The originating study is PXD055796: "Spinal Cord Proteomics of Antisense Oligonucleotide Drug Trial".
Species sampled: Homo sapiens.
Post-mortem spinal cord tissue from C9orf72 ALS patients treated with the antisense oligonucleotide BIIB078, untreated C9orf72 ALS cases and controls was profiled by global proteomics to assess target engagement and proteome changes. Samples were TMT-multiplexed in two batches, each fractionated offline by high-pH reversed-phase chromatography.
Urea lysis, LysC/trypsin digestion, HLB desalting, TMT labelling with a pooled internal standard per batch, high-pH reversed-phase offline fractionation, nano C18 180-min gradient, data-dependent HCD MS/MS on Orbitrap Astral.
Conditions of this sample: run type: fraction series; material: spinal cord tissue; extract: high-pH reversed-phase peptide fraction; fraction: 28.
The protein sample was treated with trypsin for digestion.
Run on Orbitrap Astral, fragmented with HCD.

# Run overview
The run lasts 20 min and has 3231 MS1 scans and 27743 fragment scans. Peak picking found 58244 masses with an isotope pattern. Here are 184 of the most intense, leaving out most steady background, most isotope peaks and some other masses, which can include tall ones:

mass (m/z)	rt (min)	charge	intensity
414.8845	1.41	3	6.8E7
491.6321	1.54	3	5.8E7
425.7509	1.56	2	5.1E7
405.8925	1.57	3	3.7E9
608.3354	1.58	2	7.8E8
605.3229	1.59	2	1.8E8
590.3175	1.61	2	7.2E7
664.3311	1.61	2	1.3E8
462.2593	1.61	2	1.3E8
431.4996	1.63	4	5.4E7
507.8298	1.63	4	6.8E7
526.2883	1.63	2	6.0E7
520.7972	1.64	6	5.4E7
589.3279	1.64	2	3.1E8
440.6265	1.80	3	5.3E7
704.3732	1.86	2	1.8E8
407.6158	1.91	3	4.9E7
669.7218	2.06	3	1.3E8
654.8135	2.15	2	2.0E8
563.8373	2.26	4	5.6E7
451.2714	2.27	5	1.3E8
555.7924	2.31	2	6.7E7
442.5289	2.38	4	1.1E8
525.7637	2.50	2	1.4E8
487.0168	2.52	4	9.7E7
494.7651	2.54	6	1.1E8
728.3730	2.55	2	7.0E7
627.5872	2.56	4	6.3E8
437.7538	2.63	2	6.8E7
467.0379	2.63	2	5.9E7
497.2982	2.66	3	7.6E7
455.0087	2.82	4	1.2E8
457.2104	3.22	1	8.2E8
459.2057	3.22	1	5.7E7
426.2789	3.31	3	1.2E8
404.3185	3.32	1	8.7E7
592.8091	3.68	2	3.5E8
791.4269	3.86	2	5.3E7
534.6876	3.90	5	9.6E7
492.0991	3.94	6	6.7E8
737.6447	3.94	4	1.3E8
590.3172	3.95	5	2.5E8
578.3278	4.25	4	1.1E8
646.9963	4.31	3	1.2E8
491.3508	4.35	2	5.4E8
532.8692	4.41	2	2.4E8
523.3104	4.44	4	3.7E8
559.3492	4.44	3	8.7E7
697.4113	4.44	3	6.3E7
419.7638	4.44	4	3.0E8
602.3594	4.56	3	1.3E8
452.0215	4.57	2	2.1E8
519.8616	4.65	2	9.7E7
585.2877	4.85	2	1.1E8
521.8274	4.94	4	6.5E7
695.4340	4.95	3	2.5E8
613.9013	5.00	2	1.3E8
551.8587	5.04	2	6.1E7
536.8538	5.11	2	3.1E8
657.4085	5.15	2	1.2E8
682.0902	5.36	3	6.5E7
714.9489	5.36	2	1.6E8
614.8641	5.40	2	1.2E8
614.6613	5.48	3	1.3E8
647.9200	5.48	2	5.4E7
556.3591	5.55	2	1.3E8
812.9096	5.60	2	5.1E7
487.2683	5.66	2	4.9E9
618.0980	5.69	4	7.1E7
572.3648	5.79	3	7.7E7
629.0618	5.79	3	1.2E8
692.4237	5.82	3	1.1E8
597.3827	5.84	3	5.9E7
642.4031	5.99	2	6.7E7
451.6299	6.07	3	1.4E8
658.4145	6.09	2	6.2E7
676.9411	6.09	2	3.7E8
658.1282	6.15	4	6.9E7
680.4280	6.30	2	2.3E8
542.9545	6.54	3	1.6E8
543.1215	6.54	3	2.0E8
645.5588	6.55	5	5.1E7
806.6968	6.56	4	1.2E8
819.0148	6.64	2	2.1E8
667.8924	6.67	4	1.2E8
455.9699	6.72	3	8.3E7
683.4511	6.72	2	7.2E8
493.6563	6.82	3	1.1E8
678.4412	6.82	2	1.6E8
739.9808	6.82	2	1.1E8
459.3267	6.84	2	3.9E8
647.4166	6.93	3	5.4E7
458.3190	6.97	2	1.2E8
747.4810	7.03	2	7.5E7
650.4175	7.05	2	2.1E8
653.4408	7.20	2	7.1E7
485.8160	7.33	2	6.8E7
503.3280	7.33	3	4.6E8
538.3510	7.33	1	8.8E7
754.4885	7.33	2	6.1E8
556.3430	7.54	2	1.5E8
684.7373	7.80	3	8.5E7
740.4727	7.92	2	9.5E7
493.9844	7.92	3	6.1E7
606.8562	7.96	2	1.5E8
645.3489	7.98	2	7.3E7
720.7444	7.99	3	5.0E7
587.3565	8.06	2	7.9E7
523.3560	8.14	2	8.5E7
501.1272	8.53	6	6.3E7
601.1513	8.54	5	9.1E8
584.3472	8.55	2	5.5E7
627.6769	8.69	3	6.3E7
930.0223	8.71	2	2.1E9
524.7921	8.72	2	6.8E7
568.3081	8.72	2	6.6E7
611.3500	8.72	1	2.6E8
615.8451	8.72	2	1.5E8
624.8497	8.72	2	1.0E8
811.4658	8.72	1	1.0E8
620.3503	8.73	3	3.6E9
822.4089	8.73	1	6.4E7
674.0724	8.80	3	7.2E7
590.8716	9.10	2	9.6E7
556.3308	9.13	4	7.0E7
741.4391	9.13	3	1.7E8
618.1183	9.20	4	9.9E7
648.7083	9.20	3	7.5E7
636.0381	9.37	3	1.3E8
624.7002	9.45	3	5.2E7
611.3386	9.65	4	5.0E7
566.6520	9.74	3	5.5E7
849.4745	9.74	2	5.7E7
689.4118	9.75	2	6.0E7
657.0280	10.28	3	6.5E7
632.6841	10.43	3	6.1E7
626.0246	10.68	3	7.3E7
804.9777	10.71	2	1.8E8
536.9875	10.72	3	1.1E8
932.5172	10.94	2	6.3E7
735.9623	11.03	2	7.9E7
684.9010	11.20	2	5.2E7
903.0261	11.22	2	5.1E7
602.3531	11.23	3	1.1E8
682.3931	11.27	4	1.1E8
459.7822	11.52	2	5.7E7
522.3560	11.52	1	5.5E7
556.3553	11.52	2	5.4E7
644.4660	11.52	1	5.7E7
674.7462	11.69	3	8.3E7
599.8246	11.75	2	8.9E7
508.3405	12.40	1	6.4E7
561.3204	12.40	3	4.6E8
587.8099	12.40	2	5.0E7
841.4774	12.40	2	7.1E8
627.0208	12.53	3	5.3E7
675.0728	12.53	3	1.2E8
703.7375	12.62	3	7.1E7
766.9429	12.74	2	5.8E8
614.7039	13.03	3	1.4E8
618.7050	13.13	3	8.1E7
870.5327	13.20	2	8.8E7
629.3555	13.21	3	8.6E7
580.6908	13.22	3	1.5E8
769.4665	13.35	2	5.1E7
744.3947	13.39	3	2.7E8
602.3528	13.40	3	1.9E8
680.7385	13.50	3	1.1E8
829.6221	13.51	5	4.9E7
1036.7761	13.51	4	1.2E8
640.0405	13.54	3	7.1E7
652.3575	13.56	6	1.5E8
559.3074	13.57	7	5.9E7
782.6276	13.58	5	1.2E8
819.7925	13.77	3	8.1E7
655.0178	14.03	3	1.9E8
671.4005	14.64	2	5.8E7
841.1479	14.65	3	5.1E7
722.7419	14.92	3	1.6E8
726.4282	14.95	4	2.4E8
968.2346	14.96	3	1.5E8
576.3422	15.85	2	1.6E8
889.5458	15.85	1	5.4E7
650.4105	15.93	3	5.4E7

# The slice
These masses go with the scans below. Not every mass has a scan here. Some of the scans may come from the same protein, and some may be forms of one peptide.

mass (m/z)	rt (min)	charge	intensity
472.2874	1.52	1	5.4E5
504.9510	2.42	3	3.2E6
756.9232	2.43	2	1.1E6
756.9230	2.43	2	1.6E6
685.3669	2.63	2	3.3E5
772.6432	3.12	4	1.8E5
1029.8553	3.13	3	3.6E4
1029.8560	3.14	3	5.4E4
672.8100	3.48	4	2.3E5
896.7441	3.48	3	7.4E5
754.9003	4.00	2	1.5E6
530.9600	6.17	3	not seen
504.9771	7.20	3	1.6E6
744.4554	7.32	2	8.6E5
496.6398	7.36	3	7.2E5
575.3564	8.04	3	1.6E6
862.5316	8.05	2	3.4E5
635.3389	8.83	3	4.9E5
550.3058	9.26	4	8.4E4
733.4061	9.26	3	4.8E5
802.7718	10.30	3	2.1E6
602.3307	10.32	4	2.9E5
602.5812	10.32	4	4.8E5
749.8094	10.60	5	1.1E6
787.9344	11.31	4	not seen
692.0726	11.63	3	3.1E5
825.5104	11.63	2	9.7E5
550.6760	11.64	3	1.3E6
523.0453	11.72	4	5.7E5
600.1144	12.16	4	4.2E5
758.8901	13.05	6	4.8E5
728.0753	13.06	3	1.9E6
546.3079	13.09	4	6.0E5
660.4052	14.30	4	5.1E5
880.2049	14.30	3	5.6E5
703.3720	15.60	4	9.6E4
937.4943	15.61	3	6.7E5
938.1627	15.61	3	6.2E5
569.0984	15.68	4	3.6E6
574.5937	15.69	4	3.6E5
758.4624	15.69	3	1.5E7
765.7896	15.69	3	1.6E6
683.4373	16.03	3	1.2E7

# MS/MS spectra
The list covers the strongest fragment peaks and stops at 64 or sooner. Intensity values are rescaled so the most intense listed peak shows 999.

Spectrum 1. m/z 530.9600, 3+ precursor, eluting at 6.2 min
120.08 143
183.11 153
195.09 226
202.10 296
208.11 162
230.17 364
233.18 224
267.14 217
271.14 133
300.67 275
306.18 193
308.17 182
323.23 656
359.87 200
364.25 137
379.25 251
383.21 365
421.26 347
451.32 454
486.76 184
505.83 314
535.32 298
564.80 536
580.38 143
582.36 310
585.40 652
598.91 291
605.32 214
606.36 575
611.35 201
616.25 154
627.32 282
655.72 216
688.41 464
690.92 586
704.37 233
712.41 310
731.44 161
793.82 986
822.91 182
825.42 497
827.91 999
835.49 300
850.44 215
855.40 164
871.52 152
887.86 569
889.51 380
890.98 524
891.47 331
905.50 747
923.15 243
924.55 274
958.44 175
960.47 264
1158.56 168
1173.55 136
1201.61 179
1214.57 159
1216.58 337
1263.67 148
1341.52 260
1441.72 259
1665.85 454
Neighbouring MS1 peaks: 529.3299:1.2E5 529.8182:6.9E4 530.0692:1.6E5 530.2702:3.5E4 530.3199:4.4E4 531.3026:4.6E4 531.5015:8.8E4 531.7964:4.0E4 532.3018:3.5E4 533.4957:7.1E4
Candidates, best first:
  [TMTpro]-MVALC[Carbamidomethyl]TC[Carbamidomethyl]K[TMTpro] (probable, 90%)
Ion assignments: 306.18 [y2^2], 451.32 [y1], 535.32 [b2], 606.36 [b3], 611.35 [y2], 855.40 [y4-NH3]

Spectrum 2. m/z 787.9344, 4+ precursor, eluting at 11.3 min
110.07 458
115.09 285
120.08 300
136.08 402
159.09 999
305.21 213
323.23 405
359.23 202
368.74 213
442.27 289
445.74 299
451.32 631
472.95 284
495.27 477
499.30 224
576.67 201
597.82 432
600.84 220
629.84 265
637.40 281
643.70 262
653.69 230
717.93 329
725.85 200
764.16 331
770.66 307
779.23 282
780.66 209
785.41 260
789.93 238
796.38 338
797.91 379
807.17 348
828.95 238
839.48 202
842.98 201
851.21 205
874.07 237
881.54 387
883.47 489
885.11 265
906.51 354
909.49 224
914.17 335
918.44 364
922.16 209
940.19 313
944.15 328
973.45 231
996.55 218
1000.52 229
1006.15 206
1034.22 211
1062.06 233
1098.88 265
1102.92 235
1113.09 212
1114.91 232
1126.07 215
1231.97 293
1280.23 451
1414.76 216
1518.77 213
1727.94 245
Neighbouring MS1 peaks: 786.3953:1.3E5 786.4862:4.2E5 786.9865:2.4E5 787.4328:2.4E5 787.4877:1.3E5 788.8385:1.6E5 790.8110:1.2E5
Candidates, best first: unassigned

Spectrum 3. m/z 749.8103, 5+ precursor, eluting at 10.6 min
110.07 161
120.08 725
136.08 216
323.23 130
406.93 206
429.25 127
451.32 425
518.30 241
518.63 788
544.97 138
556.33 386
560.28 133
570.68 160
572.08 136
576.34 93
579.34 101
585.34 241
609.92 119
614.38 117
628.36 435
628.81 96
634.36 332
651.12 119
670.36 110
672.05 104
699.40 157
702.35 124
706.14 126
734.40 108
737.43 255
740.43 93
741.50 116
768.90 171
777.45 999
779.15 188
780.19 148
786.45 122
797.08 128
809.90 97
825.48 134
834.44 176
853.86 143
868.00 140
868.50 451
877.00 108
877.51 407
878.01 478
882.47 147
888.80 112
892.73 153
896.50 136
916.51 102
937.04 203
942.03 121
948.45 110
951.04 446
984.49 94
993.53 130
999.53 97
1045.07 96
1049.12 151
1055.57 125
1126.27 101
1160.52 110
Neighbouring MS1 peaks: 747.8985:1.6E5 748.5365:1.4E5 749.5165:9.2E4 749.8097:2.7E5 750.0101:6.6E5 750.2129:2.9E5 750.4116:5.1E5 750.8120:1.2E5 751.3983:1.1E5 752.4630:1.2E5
Candidates, best first:
  [TMTpro]-RK[TMTpro]PVEGYDISFLITNFHTEQM[Oxidation]YK[TMTpro] (secure, 99%)
Ion assignments: 110.07 [immonium H], 120.08 [immonium F], 136.08 [immonium Y], 406.93 [b5^3], 451.32 [y1], 518.63 [b8^3], 556.33 [b9^3], 560.28 [y6^2], 585.34 [b10^3], 614.38 [y2], 628.81 [y7^2], 634.36 [b11^3], 672.05 [b12^3], 702.35 [y8^2], 777.45 [b8^2], 809.90 [y10^2], 825.48 [b9-NH3^2], 868.50 [b10-H2O^2], 877.51 [b10^2], 878.01 [b10^2 M+1], 942.03 [b11-H2O^2], 951.04 [b11^2], 1055.57 [y6-CH4SO]

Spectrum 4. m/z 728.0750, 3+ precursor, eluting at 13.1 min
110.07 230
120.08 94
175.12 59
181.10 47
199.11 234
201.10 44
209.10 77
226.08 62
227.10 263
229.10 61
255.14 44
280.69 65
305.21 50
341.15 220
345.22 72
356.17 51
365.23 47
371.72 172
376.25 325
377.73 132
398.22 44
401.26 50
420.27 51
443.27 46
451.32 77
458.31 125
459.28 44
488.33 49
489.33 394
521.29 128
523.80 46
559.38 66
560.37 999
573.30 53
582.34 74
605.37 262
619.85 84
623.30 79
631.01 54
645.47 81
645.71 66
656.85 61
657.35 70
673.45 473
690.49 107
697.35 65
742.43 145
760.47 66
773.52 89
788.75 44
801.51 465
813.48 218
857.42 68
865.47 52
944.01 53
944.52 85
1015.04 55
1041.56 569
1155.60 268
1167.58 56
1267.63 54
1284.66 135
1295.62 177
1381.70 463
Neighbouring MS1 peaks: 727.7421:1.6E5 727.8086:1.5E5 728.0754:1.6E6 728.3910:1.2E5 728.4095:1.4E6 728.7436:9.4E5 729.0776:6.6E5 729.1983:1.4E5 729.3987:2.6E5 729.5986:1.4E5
Candidates, best first:
  [TMTpro]-AIALQPENPMAHFLLGR (secure, 99%)
Ion assignments: 110.07 [immonium H], 120.08 [immonium F], 175.12 [y1], 199.11 [int. PE-CO], 201.10 [int. PM-CO], 209.10 [int. AH], 227.10 [int. PE], 229.10 [int. PM], 305.21 [tag ion], 341.15 [int. PEN], 345.22 [y3], 356.17 [int. AHF], 371.72 [y6^2], 376.25 [b1], 398.22 [int. HFL], 458.31 [y4], 489.33 [b2], 521.29 [y9^2], 560.37 [b3], 605.37 [y5], 673.45 [b4], 742.43 [y6], 773.52 [a5], 801.51 [b5], 813.48 [y7], 944.52 [y8], 1041.56 [y9], 1155.60 [y10], 1267.63 [y11-NH3], 1284.66 [y11], 1381.70 [y12]

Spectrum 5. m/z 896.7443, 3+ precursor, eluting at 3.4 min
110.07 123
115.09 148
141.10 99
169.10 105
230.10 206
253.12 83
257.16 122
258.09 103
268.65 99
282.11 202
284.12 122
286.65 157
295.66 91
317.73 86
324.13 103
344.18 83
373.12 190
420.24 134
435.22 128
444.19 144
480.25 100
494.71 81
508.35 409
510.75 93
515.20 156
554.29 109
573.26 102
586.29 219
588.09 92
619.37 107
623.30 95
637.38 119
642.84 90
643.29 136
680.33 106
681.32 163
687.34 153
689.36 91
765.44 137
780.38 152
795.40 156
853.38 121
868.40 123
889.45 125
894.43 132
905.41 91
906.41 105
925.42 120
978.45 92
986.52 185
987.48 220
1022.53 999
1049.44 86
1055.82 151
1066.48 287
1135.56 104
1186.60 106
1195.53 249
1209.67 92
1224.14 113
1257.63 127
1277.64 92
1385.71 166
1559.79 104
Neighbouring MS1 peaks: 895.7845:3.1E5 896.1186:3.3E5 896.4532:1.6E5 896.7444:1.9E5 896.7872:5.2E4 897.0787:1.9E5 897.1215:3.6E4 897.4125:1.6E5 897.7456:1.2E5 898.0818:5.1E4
Candidates, best first:
  [TMTpro]-DC[Carbamidomethyl]TVNGDEPDC[Carbamidomethyl]VPC[Carbamidomethyl]QEGK[TMTpro] (secure, 99%)
Ion assignments: 373.12 [int. PDC[Carbamidomethyl]], 420.24 [b1], 508.35 [y2], 619.37 [y3-H2O], 637.38 [y3], 681.32 [b3], 765.44 [y4], 780.38 [b4], 894.43 [b5], 1022.53 [y6], 1049.44 [b7-NH3], 1066.48 [b7], 1195.53 [b8]

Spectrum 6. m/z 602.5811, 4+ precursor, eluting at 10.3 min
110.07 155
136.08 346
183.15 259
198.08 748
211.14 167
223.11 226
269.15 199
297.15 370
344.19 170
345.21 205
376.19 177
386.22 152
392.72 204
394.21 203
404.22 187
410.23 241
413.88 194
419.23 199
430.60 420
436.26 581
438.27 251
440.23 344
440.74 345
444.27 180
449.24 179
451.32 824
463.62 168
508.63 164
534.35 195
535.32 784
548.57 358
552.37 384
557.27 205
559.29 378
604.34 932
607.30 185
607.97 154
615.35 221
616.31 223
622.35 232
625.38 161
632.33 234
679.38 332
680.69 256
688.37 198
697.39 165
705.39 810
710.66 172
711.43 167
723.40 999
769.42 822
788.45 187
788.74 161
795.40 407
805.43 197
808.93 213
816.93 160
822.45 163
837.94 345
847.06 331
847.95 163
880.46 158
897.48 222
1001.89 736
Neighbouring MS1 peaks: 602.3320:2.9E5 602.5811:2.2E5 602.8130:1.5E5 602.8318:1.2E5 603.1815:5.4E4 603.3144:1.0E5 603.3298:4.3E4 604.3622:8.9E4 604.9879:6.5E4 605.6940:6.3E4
Candidates, best first:
  [TMTpro]-MVSTPIGGLSYVQGC[Carbamidomethyl]TK[TMTpro] with an M+1 precursor (secure, 99%)
Ion assignments: 136.08 [immonium Y], 183.15 [int. PI-CO], 211.14 [int. PI], 436.26 [b1], 438.27 [int. PIGGL], 440.23 [y5-H2O^2], 440.74 [y5-H2O^2 M+1], 449.24 [y5^2], 451.32 [y1], 534.35 [y2-H2O], 535.32 [b2], 552.37 [y2], 604.34 [b3-H2O], 622.35 [b3], 705.39 [b4-H2O], 723.40 [b4], 769.42 [y4], 897.48 [y5]

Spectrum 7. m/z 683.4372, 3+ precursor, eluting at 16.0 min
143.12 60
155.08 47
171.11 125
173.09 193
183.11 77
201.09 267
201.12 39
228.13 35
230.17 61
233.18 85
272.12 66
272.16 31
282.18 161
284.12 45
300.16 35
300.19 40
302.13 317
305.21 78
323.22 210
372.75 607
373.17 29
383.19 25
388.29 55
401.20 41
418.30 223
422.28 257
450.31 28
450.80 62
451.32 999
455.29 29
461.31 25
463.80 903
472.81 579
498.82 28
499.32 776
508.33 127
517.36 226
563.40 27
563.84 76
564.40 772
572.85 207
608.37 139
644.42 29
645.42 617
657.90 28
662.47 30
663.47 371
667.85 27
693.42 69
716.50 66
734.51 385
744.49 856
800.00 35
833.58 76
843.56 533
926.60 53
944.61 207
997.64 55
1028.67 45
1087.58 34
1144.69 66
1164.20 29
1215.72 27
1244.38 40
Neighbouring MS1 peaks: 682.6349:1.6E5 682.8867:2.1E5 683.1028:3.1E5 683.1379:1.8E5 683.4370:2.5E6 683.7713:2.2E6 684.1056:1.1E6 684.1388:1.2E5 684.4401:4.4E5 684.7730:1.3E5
Candidates, best first:
  [TMTpro]-IVQVVTAEAVAVLK[TMTpro] (secure, 99%)
Ion assignments: 143.12 [int. AV-CO], 155.08 [int. TA-H2O], 171.11 [int. AV], 173.09 [int. TA], 183.11 [int. VT-H2O], 201.09 [int. AE], 201.12 [int. VT], 228.13 [int. VQ], 272.12 [int. AEA], 272.16 [int. VTA], 282.18 [int. VVT-H2O], 284.12 [int. TAE-H2O], 300.16 [int. EAV], 300.19 [int. VVT], 302.13 [int. TAE], 305.21 [tag ion], 373.17 [int. TAEA], 401.20 [int. VTAE], 418.30 [b1], 451.32 [y1], 508.33 [y7-H2O^2], 517.36 [b2], 564.40 [y2], 645.42 [b3], 663.47 [y3], 716.50 [y4-H2O], 734.51 [y4], 744.49 [b4], 833.58 [y5], 843.56 [b5], 926.60 [b6-H2O], 944.61 [b6], 997.64 [b7-H2O], 1144.69 [b8], 1215.72 [b9]

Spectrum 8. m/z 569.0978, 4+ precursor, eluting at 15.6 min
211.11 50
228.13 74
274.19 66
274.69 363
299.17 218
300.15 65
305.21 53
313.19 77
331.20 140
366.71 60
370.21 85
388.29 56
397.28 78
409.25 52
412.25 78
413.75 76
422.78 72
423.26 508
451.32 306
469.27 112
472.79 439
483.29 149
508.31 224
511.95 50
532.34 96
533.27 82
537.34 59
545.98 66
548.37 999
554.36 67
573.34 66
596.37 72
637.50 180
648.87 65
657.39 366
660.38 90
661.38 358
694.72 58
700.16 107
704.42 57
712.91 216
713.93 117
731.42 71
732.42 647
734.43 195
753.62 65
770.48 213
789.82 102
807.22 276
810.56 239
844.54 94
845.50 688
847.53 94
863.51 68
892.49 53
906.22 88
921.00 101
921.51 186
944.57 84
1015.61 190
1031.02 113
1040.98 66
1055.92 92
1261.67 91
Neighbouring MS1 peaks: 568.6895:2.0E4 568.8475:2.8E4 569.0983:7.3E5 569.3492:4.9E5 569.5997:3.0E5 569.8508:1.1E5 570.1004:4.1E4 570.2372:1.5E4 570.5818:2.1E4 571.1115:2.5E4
Candidates, best first:
  [TMTpro]-INEAIVAVQAIIADPK[TMTpro] (secure, 99%)
Ion assignments: 274.69 [y2^2], 299.17 [int. AVQ], 300.15 [int. IAD], 305.21 [tag ion], 370.21 [int. AVQA], 412.25 [int. VQAI], 451.32 [y1], 532.34 [b2], 548.37 [y2], 661.38 [b3], 704.42 [a4], 732.42 [b4], 734.43 [y4], 845.50 [b5], 944.57 [b6], 1015.61 [b7]

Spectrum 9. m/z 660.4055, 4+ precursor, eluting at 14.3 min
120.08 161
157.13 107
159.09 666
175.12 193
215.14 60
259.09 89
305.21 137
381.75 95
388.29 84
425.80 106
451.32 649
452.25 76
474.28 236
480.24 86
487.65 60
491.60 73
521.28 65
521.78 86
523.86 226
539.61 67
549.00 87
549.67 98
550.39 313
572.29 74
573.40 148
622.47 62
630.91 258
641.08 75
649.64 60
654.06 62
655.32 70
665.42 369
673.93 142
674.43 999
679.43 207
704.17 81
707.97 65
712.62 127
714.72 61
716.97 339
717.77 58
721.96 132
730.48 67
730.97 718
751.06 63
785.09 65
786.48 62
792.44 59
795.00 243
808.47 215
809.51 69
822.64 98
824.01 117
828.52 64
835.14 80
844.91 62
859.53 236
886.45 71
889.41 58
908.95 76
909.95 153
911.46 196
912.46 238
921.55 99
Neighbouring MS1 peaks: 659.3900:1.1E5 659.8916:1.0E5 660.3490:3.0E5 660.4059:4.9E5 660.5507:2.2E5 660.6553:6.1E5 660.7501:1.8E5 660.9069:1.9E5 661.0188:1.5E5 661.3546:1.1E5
Candidates, best first:
  [TMTpro]-IK[TMTpro]PVVDSLWALEEVK[TMTpro] (secure, 99%)
Ion assignments: 159.09 [immonium W], 259.09 [int. EE], 305.21 [tag ion], 425.80 [b2^2], 451.32 [y1], 523.86 [b4^2], 550.39 [y2], 573.40 [b5^2], 630.91 [b6^2], 665.42 [b7-H2O^2], 674.43 [b7^2], 679.43 [y3], 721.96 [b8-H2O^2], 730.97 [b8^2], 808.47 [y4], 824.01 [b9^2], 859.53 [b10^2], 921.55 [y5]

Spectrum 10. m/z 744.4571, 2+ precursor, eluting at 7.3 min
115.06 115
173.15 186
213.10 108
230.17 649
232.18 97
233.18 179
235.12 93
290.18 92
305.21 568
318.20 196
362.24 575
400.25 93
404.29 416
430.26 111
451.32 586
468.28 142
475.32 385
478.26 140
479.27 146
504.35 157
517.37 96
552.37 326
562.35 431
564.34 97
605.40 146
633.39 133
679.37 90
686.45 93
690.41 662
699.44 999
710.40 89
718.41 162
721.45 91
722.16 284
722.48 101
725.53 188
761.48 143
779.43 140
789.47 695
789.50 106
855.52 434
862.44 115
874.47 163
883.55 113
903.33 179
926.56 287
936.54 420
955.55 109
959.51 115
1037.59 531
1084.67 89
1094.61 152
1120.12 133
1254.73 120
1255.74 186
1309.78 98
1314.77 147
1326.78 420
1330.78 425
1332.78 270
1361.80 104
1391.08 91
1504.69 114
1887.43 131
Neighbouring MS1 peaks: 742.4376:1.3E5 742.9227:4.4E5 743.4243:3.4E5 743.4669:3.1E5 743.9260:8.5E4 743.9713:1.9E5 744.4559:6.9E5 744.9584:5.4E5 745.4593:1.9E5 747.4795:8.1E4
Candidates, best first:
  [TMTpro]-GLSAGVFTK[TMTpro] (secure, 99%)
Ion assignments: 305.21 [tag ion], 362.24 [b1], 451.32 [y1], 475.32 [b2], 552.37 [y2], 562.35 [b3], 633.39 [b4], 690.41 [b5], 699.44 [y3], 761.48 [a6], 789.47 [b6], 855.52 [y5], 926.56 [y6], 936.54 [b7], 1037.59 [b8]

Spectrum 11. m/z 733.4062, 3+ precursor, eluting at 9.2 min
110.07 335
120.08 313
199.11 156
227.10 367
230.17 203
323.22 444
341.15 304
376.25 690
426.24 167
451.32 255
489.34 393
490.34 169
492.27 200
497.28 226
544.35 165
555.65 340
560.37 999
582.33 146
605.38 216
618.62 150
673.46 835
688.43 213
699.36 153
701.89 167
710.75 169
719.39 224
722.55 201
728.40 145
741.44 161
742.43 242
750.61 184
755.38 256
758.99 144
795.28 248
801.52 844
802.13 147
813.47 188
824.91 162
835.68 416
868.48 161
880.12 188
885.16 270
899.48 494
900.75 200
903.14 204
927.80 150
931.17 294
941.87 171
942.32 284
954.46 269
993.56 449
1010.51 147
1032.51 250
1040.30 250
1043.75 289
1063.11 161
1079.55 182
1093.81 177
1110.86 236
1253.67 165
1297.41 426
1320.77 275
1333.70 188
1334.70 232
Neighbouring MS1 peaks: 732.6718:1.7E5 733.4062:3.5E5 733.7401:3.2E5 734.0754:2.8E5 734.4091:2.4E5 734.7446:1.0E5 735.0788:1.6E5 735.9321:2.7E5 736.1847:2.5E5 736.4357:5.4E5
Against scan 4, the neutral mass is about 15.99 Da heavier. Recurring here: scan 4's b1, b2, b3, b4, b5, y5, y6 and y7.
Candidates, best first:
  [TMTpro]-AIALQPENPM[Oxidation]AHFLLGR (secure, 99%)
Ion assignments: 110.07 [immonium H], 120.08 [immonium F], 341.15 [int. PEN], 376.25 [b1], 489.34 [b2], 560.37 [b3], 605.38 [y5], 673.46 [b4], 699.36 [y12^2], 742.43 [y6], 801.52 [b5], 813.47 [y7], 993.56 [y9-CH4SO], 1333.70 [y12-CH4SO], 1334.70 [y12-CH4SO M+1]

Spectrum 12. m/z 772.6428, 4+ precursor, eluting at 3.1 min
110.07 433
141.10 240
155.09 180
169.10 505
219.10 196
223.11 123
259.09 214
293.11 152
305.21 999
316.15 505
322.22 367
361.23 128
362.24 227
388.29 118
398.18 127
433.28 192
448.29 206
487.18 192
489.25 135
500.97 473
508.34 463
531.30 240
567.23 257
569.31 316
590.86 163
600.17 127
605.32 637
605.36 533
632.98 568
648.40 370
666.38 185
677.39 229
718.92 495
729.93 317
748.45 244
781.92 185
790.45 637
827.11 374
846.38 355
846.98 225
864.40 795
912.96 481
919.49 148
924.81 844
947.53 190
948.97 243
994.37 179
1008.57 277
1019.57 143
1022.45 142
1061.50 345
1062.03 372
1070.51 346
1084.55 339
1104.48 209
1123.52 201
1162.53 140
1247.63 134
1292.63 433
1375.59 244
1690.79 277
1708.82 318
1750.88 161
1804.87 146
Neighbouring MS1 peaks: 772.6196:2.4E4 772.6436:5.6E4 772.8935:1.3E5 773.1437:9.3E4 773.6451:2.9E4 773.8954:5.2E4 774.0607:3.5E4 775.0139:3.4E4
Candidates, best first:
  [TMTpro]-GAGDGSDEEVDGK[TMTpro]ADGAEAK[TMTpro]PAE (probable, 90%)
Ion assignments: 219.10 [y2], 305.21 [tag ion], 316.15 [y3], 362.24 [b1], 433.28 [b2], 605.32 [b4], 605.36 [int. DGK[TMTpro]], 748.45 [y4], 846.38 [b7-H2O], 864.40 [b7], 924.81 [b20^3], 948.97 [b14^2], 1019.57 [y7], 1061.50 [b17-H2O^2], 1070.51 [b17^2], 1104.48 [b9-H2O], 1375.59 [b12-H2O]

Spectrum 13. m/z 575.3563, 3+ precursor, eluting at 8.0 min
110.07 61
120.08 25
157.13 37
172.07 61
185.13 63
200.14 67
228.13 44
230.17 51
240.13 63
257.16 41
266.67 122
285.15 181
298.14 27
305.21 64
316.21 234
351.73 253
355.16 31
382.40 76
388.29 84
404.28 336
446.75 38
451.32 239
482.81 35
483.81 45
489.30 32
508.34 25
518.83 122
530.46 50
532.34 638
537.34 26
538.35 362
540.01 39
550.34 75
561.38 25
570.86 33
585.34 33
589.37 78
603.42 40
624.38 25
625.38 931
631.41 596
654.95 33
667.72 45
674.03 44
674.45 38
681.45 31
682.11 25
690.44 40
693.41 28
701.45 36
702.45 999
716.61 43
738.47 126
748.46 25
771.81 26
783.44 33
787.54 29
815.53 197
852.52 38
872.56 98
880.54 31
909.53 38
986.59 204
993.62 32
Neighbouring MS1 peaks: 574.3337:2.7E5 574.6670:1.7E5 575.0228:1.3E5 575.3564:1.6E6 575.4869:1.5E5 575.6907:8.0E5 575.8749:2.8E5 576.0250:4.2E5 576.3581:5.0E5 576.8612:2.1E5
Candidates, best first:
  [TMTpro]-VQVALGNISSK[TMTpro] (secure, 99%)
Ion assignments: 157.13 [int. AL-CO], 172.07 [int. GN], 185.13 [int. AL], 200.14 [int. QV-CO], 228.13 [int. QV], 285.15 [int. LGN], 305.21 [tag ion], 404.28 [b1], 446.75 [y6-NH3^2], 451.32 [y1], 532.34 [b2], 538.35 [y2], 603.42 [a3], 625.38 [y3], 631.41 [b3], 674.45 [a4], 702.45 [b4], 738.47 [y4], 787.54 [a5], 815.53 [b5], 852.52 [y5], 872.56 [b6], 909.53 [y6], 986.59 [b7]

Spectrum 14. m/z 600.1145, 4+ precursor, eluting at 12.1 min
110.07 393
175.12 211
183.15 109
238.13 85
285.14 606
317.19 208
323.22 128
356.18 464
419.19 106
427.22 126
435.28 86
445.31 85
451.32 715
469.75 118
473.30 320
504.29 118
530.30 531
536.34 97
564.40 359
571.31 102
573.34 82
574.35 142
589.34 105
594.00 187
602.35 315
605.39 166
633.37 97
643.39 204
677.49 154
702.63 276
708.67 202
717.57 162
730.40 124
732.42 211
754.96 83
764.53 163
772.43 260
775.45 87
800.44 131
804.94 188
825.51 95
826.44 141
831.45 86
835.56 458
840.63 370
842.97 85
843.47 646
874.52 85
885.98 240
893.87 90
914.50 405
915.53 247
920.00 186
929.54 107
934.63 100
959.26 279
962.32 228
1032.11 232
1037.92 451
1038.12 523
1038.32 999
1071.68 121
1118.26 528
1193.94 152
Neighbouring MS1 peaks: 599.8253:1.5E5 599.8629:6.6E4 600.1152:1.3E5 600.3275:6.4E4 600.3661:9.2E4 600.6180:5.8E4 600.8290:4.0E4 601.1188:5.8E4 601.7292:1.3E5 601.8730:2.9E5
Candidates, best first:
  [TMTpro]-PAEQTPLTALHVASLIK[TMTpro] (secure, 99%)
Ion assignments: 110.07 [immonium H], 445.31 [a2], 451.32 [y1], 473.30 [b2], 536.34 [y7^2], 564.40 [y2], 574.35 [a3], 602.35 [b3], 633.37 [int. PLTALH], 677.49 [y3], 730.40 [b4], 732.42 [b11^2], 764.53 [y4], 825.51 [y13-H2O^2], 831.45 [b5], 835.56 [y5], 934.63 [y6], 1071.68 [y7]

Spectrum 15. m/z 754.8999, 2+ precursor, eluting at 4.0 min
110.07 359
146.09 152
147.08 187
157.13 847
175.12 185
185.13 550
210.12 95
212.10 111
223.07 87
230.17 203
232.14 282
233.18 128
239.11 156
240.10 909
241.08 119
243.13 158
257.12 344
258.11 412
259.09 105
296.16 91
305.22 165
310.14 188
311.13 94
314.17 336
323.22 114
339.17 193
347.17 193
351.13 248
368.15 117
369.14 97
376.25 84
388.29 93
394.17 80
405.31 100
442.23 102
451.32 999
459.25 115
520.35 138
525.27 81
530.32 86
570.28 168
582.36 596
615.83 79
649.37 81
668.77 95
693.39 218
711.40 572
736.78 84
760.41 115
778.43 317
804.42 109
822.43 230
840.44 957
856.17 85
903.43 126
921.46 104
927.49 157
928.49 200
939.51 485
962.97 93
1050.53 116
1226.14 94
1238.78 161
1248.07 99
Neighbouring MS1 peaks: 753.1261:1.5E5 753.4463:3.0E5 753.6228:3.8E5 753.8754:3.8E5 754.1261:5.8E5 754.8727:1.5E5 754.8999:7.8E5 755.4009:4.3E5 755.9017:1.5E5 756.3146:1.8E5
Candidates, best first:
  ALEQQVEEMK[TMTpro] (secure, 99%)
Ion assignments: 157.13 [a2], 185.13 [b2], 240.10 [int. EQ-H2O], 241.08 [int. EE-H2O], 243.13 [int. LE], 257.12 [int. QQ], 258.11 [int. EQ], 259.09 [int. EE], 296.16 [b3-H2O], 314.17 [b3], 442.23 [b4], 451.32 [y1], 570.28 [b5], 582.36 [y2], 693.39 [y3-H2O], 711.40 [y3], 822.43 [y4-H2O], 840.44 [y4], 939.51 [y5], 1050.53 [y6-NH3]

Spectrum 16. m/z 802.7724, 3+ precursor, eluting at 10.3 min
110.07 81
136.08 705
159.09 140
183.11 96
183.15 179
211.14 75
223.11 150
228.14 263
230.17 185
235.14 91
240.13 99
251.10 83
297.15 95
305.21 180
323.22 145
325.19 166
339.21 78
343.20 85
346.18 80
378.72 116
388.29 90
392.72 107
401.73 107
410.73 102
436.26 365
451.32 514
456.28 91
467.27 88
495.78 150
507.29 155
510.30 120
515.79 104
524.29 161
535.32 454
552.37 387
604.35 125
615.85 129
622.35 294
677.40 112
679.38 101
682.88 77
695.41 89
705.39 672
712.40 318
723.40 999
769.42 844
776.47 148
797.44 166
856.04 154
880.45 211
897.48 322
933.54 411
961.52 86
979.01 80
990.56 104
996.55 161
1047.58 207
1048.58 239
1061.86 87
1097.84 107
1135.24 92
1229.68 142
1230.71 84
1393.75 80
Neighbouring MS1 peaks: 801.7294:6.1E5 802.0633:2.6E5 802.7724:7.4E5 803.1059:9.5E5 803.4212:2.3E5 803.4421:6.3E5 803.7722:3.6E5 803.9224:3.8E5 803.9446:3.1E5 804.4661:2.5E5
Candidates, best first:
  [TMTpro]-MVSTPIGGLSYVQGC[Carbamidomethyl]TK[TMTpro] (secure, 99%)
Ion assignments: 136.08 [immonium Y], 183.15 [int. PI-CO], 211.14 [int. PI], 223.11 [int. SY-CO], 228.14 [int. VQ], 251.10 [int. SY], 305.21 [tag ion], 325.19 [int. PIGG], 436.26 [b1], 451.32 [y1], 535.32 [b2], 552.37 [y2], 604.35 [b3-H2O], 622.35 [b3], 695.41 [a4], 705.39 [b4-H2O], 712.40 [y3], 723.40 [b4], 769.42 [y4], 880.45 [y5-NH3], 897.48 [y5], 933.54 [b6], 990.56 [b7], 996.55 [y6], 1047.58 [b8], 1048.58 [b8 M+1], 1229.68 [b10-H2O]

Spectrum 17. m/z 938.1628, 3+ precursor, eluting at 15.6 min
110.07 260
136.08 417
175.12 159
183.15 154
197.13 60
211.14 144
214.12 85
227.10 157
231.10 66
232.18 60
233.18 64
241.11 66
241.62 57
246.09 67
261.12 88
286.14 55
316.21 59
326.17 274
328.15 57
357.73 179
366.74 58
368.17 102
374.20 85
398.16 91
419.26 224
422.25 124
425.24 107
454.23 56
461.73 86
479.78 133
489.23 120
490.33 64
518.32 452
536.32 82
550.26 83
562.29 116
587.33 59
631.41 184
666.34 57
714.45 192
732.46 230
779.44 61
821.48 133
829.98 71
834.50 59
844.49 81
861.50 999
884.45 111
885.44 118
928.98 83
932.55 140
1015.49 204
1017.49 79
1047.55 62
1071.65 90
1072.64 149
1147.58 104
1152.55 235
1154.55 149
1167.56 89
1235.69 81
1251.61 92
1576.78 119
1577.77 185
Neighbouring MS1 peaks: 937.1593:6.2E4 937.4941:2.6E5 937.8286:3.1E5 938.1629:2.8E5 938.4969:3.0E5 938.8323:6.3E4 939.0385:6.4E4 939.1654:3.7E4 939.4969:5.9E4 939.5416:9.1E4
Candidates, best first:
  [TMTpro]-NVITEPIYPEVVHMFAVNMFR with an M+2 precursor (secure, 99%)
Ion assignments: 110.07 [immonium H], 136.08 [immonium Y], 175.12 [y1], 183.15 [int. PI-CO], 211.14 [int. PI], 214.12 [int. VN], 227.10 [int. EP], 231.10 [int. TE], 246.09 [int. NM], 261.12 [int. YP], 326.17 [int. PEV], 328.15 [int. TEP], 368.17 [int. VHM], 419.26 [b1], 425.24 [int. PEVV], 490.33 [a2], 518.32 [b2], 631.41 [b3], 666.34 [y5], 714.45 [b4-H2O], 732.46 [b4], 861.50 [b5], 884.45 [y7], 1015.49 [y8], 1071.65 [b7], 1152.55 [y9], 1251.61 [y10], 1576.78 [y13]

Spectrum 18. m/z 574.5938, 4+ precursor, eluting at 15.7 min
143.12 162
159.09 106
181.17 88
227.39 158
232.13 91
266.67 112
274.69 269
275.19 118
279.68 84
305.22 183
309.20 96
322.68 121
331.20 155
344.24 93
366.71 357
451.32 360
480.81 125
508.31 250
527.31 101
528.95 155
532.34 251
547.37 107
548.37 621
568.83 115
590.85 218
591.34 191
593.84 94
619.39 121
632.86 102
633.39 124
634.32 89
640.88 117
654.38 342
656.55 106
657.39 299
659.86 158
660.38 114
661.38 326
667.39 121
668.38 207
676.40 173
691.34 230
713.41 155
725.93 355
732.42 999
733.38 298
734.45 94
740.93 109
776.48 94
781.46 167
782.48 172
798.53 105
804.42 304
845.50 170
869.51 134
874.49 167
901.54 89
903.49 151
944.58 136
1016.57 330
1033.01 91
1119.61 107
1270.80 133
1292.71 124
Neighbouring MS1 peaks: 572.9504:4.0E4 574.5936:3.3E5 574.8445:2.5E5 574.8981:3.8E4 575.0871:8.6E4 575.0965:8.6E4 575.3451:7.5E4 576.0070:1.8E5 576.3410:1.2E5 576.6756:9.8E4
Against scan 8, this peptide measures about 21.98 Da heavier. The peaks in common include scan 8's b2, b3, b4, b5, y1, y2 and y2^2.
Candidates, best first:
  [TMTpro]-INEAIVAVQAIIADPK[TMTpro] + a sodium ion in place of a proton (+21.982 Da) (site open) (probable, 90%)
Ion assignments: 274.69 [y2^2], 451.32 [y1], 527.31 [y7^2], 532.34 [b2], 548.37 [y2], 591.34 [y8^2], 633.39 [a3], 640.88 [y9^2], 661.38 [b3], 667.39 [y10-H2O^2], 676.40 [y10^2], 725.93 [y11^2], 732.42 [b4], 782.48 [y12^2], 845.50 [b5], 869.51 [y5]

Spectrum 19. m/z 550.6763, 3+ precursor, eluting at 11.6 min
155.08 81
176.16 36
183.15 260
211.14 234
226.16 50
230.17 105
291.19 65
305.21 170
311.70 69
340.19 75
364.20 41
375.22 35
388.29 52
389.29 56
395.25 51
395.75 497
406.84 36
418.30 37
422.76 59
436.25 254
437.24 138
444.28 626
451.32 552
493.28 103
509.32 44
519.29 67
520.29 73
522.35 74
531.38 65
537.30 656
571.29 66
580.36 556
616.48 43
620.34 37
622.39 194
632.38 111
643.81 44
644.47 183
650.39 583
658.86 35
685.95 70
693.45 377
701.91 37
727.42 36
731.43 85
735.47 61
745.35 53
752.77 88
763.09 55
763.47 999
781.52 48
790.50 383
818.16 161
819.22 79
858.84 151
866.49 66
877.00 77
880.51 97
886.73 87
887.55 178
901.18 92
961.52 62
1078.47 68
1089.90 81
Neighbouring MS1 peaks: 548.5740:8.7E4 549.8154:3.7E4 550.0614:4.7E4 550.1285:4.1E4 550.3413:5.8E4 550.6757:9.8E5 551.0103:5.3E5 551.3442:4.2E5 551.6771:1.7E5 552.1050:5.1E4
Candidates, best first:
  [TMTpro]-MTILPPLEK[TMTpro] (secure, 99%)
Ion assignments: 183.15 [int. LP-CO], 211.14 [int. LP], 226.16 [y1^2], 305.21 [tag ion], 395.75 [y4^2], 436.25 [b1], 437.24 [int. PPLE], 444.28 [y5^2], 451.32 [y1], 519.29 [b2-H2O], 537.30 [b2], 580.36 [y2], 622.39 [a3], 632.38 [b3-H2O], 650.39 [b3], 693.45 [y3], 735.47 [a4], 763.47 [b4], 790.50 [y4], 887.55 [y5]

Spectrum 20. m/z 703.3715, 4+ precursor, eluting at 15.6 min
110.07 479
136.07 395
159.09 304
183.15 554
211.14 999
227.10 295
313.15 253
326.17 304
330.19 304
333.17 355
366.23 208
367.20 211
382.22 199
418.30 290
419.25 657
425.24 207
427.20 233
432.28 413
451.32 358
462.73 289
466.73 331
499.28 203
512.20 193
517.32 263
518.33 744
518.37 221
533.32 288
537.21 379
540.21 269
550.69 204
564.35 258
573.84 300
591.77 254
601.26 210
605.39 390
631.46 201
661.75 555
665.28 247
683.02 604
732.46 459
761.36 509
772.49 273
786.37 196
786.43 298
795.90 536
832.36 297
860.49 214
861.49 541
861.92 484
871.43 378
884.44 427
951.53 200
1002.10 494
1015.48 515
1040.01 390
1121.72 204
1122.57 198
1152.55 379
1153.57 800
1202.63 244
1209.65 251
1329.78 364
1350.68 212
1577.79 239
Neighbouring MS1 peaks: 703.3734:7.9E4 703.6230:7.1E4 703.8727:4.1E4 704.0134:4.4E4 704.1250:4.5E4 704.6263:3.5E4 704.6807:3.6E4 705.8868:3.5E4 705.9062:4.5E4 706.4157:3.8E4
Candidates, best first:
  [TMTpro]-NVITEPIYPEVVHMFAVNMFR (probable, 90%)
Ion assignments: 110.07 [immonium H], 136.07 [immonium Y], 326.17 [int. PEV], 419.25 [b1], 518.33 [b2], 732.46 [b4], 861.49 [b5], 861.92 [y14-NH3^2], 884.44 [y7], 1015.48 [y8], 1040.01 [y17^2], 1152.55 [y9], 1350.68 [y11]

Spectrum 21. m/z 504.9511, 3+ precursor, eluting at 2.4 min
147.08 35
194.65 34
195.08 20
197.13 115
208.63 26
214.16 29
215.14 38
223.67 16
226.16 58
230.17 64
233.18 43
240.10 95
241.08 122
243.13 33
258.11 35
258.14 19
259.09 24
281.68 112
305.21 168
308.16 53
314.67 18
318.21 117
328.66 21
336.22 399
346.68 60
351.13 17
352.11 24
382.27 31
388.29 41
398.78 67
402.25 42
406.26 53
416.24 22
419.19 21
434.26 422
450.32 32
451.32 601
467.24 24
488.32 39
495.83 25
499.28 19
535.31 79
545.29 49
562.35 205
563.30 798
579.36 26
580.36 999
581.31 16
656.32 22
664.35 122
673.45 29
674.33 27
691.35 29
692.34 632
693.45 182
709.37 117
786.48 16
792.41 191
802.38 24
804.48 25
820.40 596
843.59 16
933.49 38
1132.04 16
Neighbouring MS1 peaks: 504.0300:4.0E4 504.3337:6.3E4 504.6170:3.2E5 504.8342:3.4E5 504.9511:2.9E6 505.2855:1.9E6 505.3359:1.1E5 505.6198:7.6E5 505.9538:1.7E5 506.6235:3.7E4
Candidates, best first:
  [TMTpro]-EEEQIEK[TMTpro] (probable, 95%)
Ion assignments: 215.14 [int. IE-CO], 226.16 [y1^2], 240.10 [int. EQ-H2O], 241.08 [int. EE-H2O], 243.13 [int. IE], 258.11 [int. EQ], 259.09 [int. EE], 281.68 [y2-H2O^2], 305.21 [tag ion], 402.25 [y4-H2O^2], 406.26 [a1], 434.26 [b1], 451.32 [y1], 535.31 [a2], 545.29 [b2-H2O], 562.35 [y2-H2O], 563.30 [b2], 580.36 [y2], 664.35 [a3], 674.33 [b3-H2O], 692.34 [b3], 693.45 [y3], 792.41 [a4], 802.38 [b4-H2O], 804.48 [y4-NH3], 820.40 [b4], 933.49 [b5]

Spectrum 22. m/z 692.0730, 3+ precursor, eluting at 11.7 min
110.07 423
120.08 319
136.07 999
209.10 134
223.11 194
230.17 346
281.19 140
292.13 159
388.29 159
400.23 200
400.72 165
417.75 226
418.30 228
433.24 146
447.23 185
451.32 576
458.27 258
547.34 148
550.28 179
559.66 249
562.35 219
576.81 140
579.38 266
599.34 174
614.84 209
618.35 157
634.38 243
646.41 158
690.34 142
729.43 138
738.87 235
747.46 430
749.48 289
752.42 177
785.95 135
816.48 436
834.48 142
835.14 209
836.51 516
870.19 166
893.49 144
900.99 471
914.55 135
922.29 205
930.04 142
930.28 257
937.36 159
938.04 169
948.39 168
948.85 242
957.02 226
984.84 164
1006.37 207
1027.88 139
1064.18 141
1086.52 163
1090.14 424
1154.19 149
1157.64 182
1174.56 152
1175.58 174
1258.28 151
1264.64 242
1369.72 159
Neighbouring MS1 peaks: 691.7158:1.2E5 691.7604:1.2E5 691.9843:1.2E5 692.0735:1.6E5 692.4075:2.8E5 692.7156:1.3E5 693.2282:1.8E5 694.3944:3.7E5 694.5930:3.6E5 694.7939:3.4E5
Candidates, best first:
  [TMTpro]-LESLSYQLSGLQK[TMTpro] (secure, 99%)
Ion assignments: 136.07 [immonium Y], 418.30 [b1], 451.32 [y1], 547.34 [b2], 562.35 [y2-NH3], 579.38 [y2], 634.38 [b3], 747.46 [b4], 749.48 [y4], 816.48 [b5-H2O], 834.48 [b5], 836.51 [y5]

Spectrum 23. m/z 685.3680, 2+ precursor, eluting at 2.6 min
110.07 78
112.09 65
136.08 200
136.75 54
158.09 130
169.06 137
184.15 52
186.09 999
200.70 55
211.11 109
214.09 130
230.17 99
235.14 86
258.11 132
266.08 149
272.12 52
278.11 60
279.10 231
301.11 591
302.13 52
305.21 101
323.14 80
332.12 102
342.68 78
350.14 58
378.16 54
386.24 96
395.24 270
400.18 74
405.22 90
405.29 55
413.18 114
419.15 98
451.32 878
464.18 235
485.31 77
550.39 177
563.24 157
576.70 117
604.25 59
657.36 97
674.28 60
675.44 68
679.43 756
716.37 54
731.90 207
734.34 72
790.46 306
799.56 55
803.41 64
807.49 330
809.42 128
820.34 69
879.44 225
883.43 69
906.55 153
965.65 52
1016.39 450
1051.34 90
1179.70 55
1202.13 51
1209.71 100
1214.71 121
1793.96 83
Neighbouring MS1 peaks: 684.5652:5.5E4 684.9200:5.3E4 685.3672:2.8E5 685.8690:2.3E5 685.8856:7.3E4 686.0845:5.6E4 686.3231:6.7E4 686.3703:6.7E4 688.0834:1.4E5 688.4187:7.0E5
Candidates, best first:
  NADYVQEVK[TMTpro] (secure, 99%)
Ion assignments: 136.08 [immonium Y], 158.09 [a2], 169.06 [b2-NH3], 186.09 [b2], 258.11 [int. QE], 279.10 [int. DY], 301.11 [b3], 305.21 [tag ion], 378.16 [int. DYV], 395.24 [y4-H2O^2], 451.32 [y1], 464.18 [b4], 550.39 [y2], 563.24 [b5], 674.28 [b6-NH3], 679.43 [y3], 790.46 [y4-NH3], 807.49 [y4], 820.34 [b7], 906.55 [y5]

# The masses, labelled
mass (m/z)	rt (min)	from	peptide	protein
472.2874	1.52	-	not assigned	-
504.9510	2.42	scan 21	[TMTpro]-EEEQIEK[TMTpro]	MAP2
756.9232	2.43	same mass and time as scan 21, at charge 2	[TMTpro]-EEEQIEK[TMTpro]	MAP2
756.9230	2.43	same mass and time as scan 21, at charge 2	[TMTpro]-EEEQIEK[TMTpro]	MAP2
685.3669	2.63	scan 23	NADYVQEVK[TMTpro]	VAT1L
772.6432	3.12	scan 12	[TMTpro]-GAGDGSDEEVDGK[TMTpro]ADGAEAK[TMTpro]PAE	MYH9
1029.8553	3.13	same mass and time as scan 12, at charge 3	[TMTpro]-GAGDGSDEEVDGK[TMTpro]ADGAEAK[TMTpro]PAE	MYH9
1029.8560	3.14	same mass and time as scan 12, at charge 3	[TMTpro]-GAGDGSDEEVDGK[TMTpro]ADGAEAK[TMTpro]PAE	MYH9
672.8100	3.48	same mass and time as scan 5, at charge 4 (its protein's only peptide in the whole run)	[TMTpro]-DC[Carbamidomethyl]TVNGDEPDC[Carbamidomethyl]VPC[Carbamidomethyl]QEGK[TMTpro]	FAS (rests on one peptide)
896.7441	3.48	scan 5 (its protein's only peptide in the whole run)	[TMTpro]-DC[Carbamidomethyl]TVNGDEPDC[Carbamidomethyl]VPC[Carbamidomethyl]QEGK[TMTpro]	FAS (rests on one peptide)
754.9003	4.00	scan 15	ALEQQVEEMK[TMTpro]	MYH9
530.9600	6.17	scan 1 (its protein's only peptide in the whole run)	[TMTpro]-MVALC[Carbamidomethyl]TC[Carbamidomethyl]K[TMTpro]	CISD3 (rests on one peptide)
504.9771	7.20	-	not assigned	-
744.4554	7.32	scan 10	[TMTpro]-GLSAGVFTK[TMTpro]	ALDH1A1
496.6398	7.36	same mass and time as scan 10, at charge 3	[TMTpro]-GLSAGVFTK[TMTpro]	ALDH1A1
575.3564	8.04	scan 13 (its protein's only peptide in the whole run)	[TMTpro]-VQVALGNISSK[TMTpro]	DCTN3 (rests on one peptide)
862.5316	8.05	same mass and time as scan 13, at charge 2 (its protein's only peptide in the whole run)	[TMTpro]-VQVALGNISSK[TMTpro]	DCTN3 (rests on one peptide)
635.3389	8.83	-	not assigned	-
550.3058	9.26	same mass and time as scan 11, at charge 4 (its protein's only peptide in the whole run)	[TMTpro]-AIALQPENPM[Oxidation]AHFLLGR	RMDN3 (rests on one peptide)
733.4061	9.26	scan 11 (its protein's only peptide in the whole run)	[TMTpro]-AIALQPENPM[Oxidation]AHFLLGR	RMDN3 (rests on one peptide)
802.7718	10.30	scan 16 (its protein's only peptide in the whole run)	[TMTpro]-MVSTPIGGLSYVQGC[Carbamidomethyl]TK[TMTpro]	ACSF2 (rests on one peptide)
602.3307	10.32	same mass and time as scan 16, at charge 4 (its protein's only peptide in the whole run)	[TMTpro]-MVSTPIGGLSYVQGC[Carbamidomethyl]TK[TMTpro]	ACSF2 (rests on one peptide)
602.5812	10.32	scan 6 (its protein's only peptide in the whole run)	[TMTpro]-MVSTPIGGLSYVQGC[Carbamidomethyl]TK[TMTpro] with an M+1 precursor	ACSF2 (rests on one peptide)
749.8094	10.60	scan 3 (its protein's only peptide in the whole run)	[TMTpro]-RK[TMTpro]PVEGYDISFLITNFHTEQM[Oxidation]YK[TMTpro]	ARPC4 (rests on one peptide)
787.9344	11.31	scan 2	not assigned	-
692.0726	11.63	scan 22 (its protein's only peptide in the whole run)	[TMTpro]-LESLSYQLSGLQK[TMTpro]	LMNB2 (rests on one peptide)
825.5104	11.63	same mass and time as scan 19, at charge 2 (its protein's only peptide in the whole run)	[TMTpro]-MTILPPLEK[TMTpro]	GPT (rests on one peptide)
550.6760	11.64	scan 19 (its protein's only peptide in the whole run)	[TMTpro]-MTILPPLEK[TMTpro]	GPT (rests on one peptide)
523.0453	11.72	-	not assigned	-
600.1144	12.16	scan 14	[TMTpro]-PAEQTPLTALHVASLIK[TMTpro]	ALDH1A1
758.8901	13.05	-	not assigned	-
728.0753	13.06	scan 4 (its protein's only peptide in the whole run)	[TMTpro]-AIALQPENPMAHFLLGR	RMDN3 (rests on one peptide)
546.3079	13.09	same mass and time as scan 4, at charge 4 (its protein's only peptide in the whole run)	[TMTpro]-AIALQPENPMAHFLLGR	RMDN3 (rests on one peptide)
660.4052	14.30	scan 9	[TMTpro]-IK[TMTpro]PVVDSLWALEEVK[TMTpro]	VAT1L
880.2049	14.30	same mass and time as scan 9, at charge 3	[TMTpro]-IK[TMTpro]PVVDSLWALEEVK[TMTpro]	VAT1L
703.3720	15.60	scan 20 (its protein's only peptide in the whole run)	[TMTpro]-NVITEPIYPEVVHMFAVNMFR	PPP2R5C (rests on one peptide)
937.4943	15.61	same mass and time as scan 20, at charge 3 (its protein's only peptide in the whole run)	[TMTpro]-NVITEPIYPEVVHMFAVNMFR	PPP2R5C (rests on one peptide)
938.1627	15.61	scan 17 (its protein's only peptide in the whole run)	[TMTpro]-NVITEPIYPEVVHMFAVNMFR with an M+2 precursor	PPP2R5C (rests on one peptide)
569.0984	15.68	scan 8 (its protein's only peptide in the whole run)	[TMTpro]-INEAIVAVQAIIADPK[TMTpro]	RTRAF (rests on one peptide)
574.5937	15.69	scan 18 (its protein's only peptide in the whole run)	[TMTpro]-INEAIVAVQAIIADPK[TMTpro] with a sodium ion in place of a proton (+21.982 Da) (unlocalised)	RTRAF (rests on one peptide)
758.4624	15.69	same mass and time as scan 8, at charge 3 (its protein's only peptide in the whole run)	[TMTpro]-INEAIVAVQAIIADPK[TMTpro]	RTRAF (rests on one peptide)
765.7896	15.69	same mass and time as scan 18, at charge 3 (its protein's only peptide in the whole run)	[TMTpro]-INEAIVAVQAIIADPK[TMTpro] and a sodium ion in place of a proton (+21.982 Da), position not fixed by the fragments	RTRAF (rests on one peptide)
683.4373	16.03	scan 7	[TMTpro]-IVQVVTAEAVAVLK[TMTpro]	MAP2

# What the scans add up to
- Scans 7 and 21: 2 peptides of Microtubule-associated protein 2 (MAP2, P11137). These scans cover residues 94-107 and 765-771 of its 1827 residues.
- Scans 9 and 23: 2 peptides of Synaptic vesicle membrane protein VAT-1 homolog-like (VAT1L, Q9HCJ6). These scans cover residues 232-240 and 347-361 of its 419 residues.
- Scans 10 and 14: 2 peptides of Aldehyde dehydrogenase 1A1 (ALDH1A1, P00352). These scans cover residues 194-210 and 427-435 of its 501 residues.
- Scans 12 and 15: 2 peptides of Myosin-9 (MYH9, P35579). These scans cover residues 1529-1538 and 1938-1960 of its 1960 residues.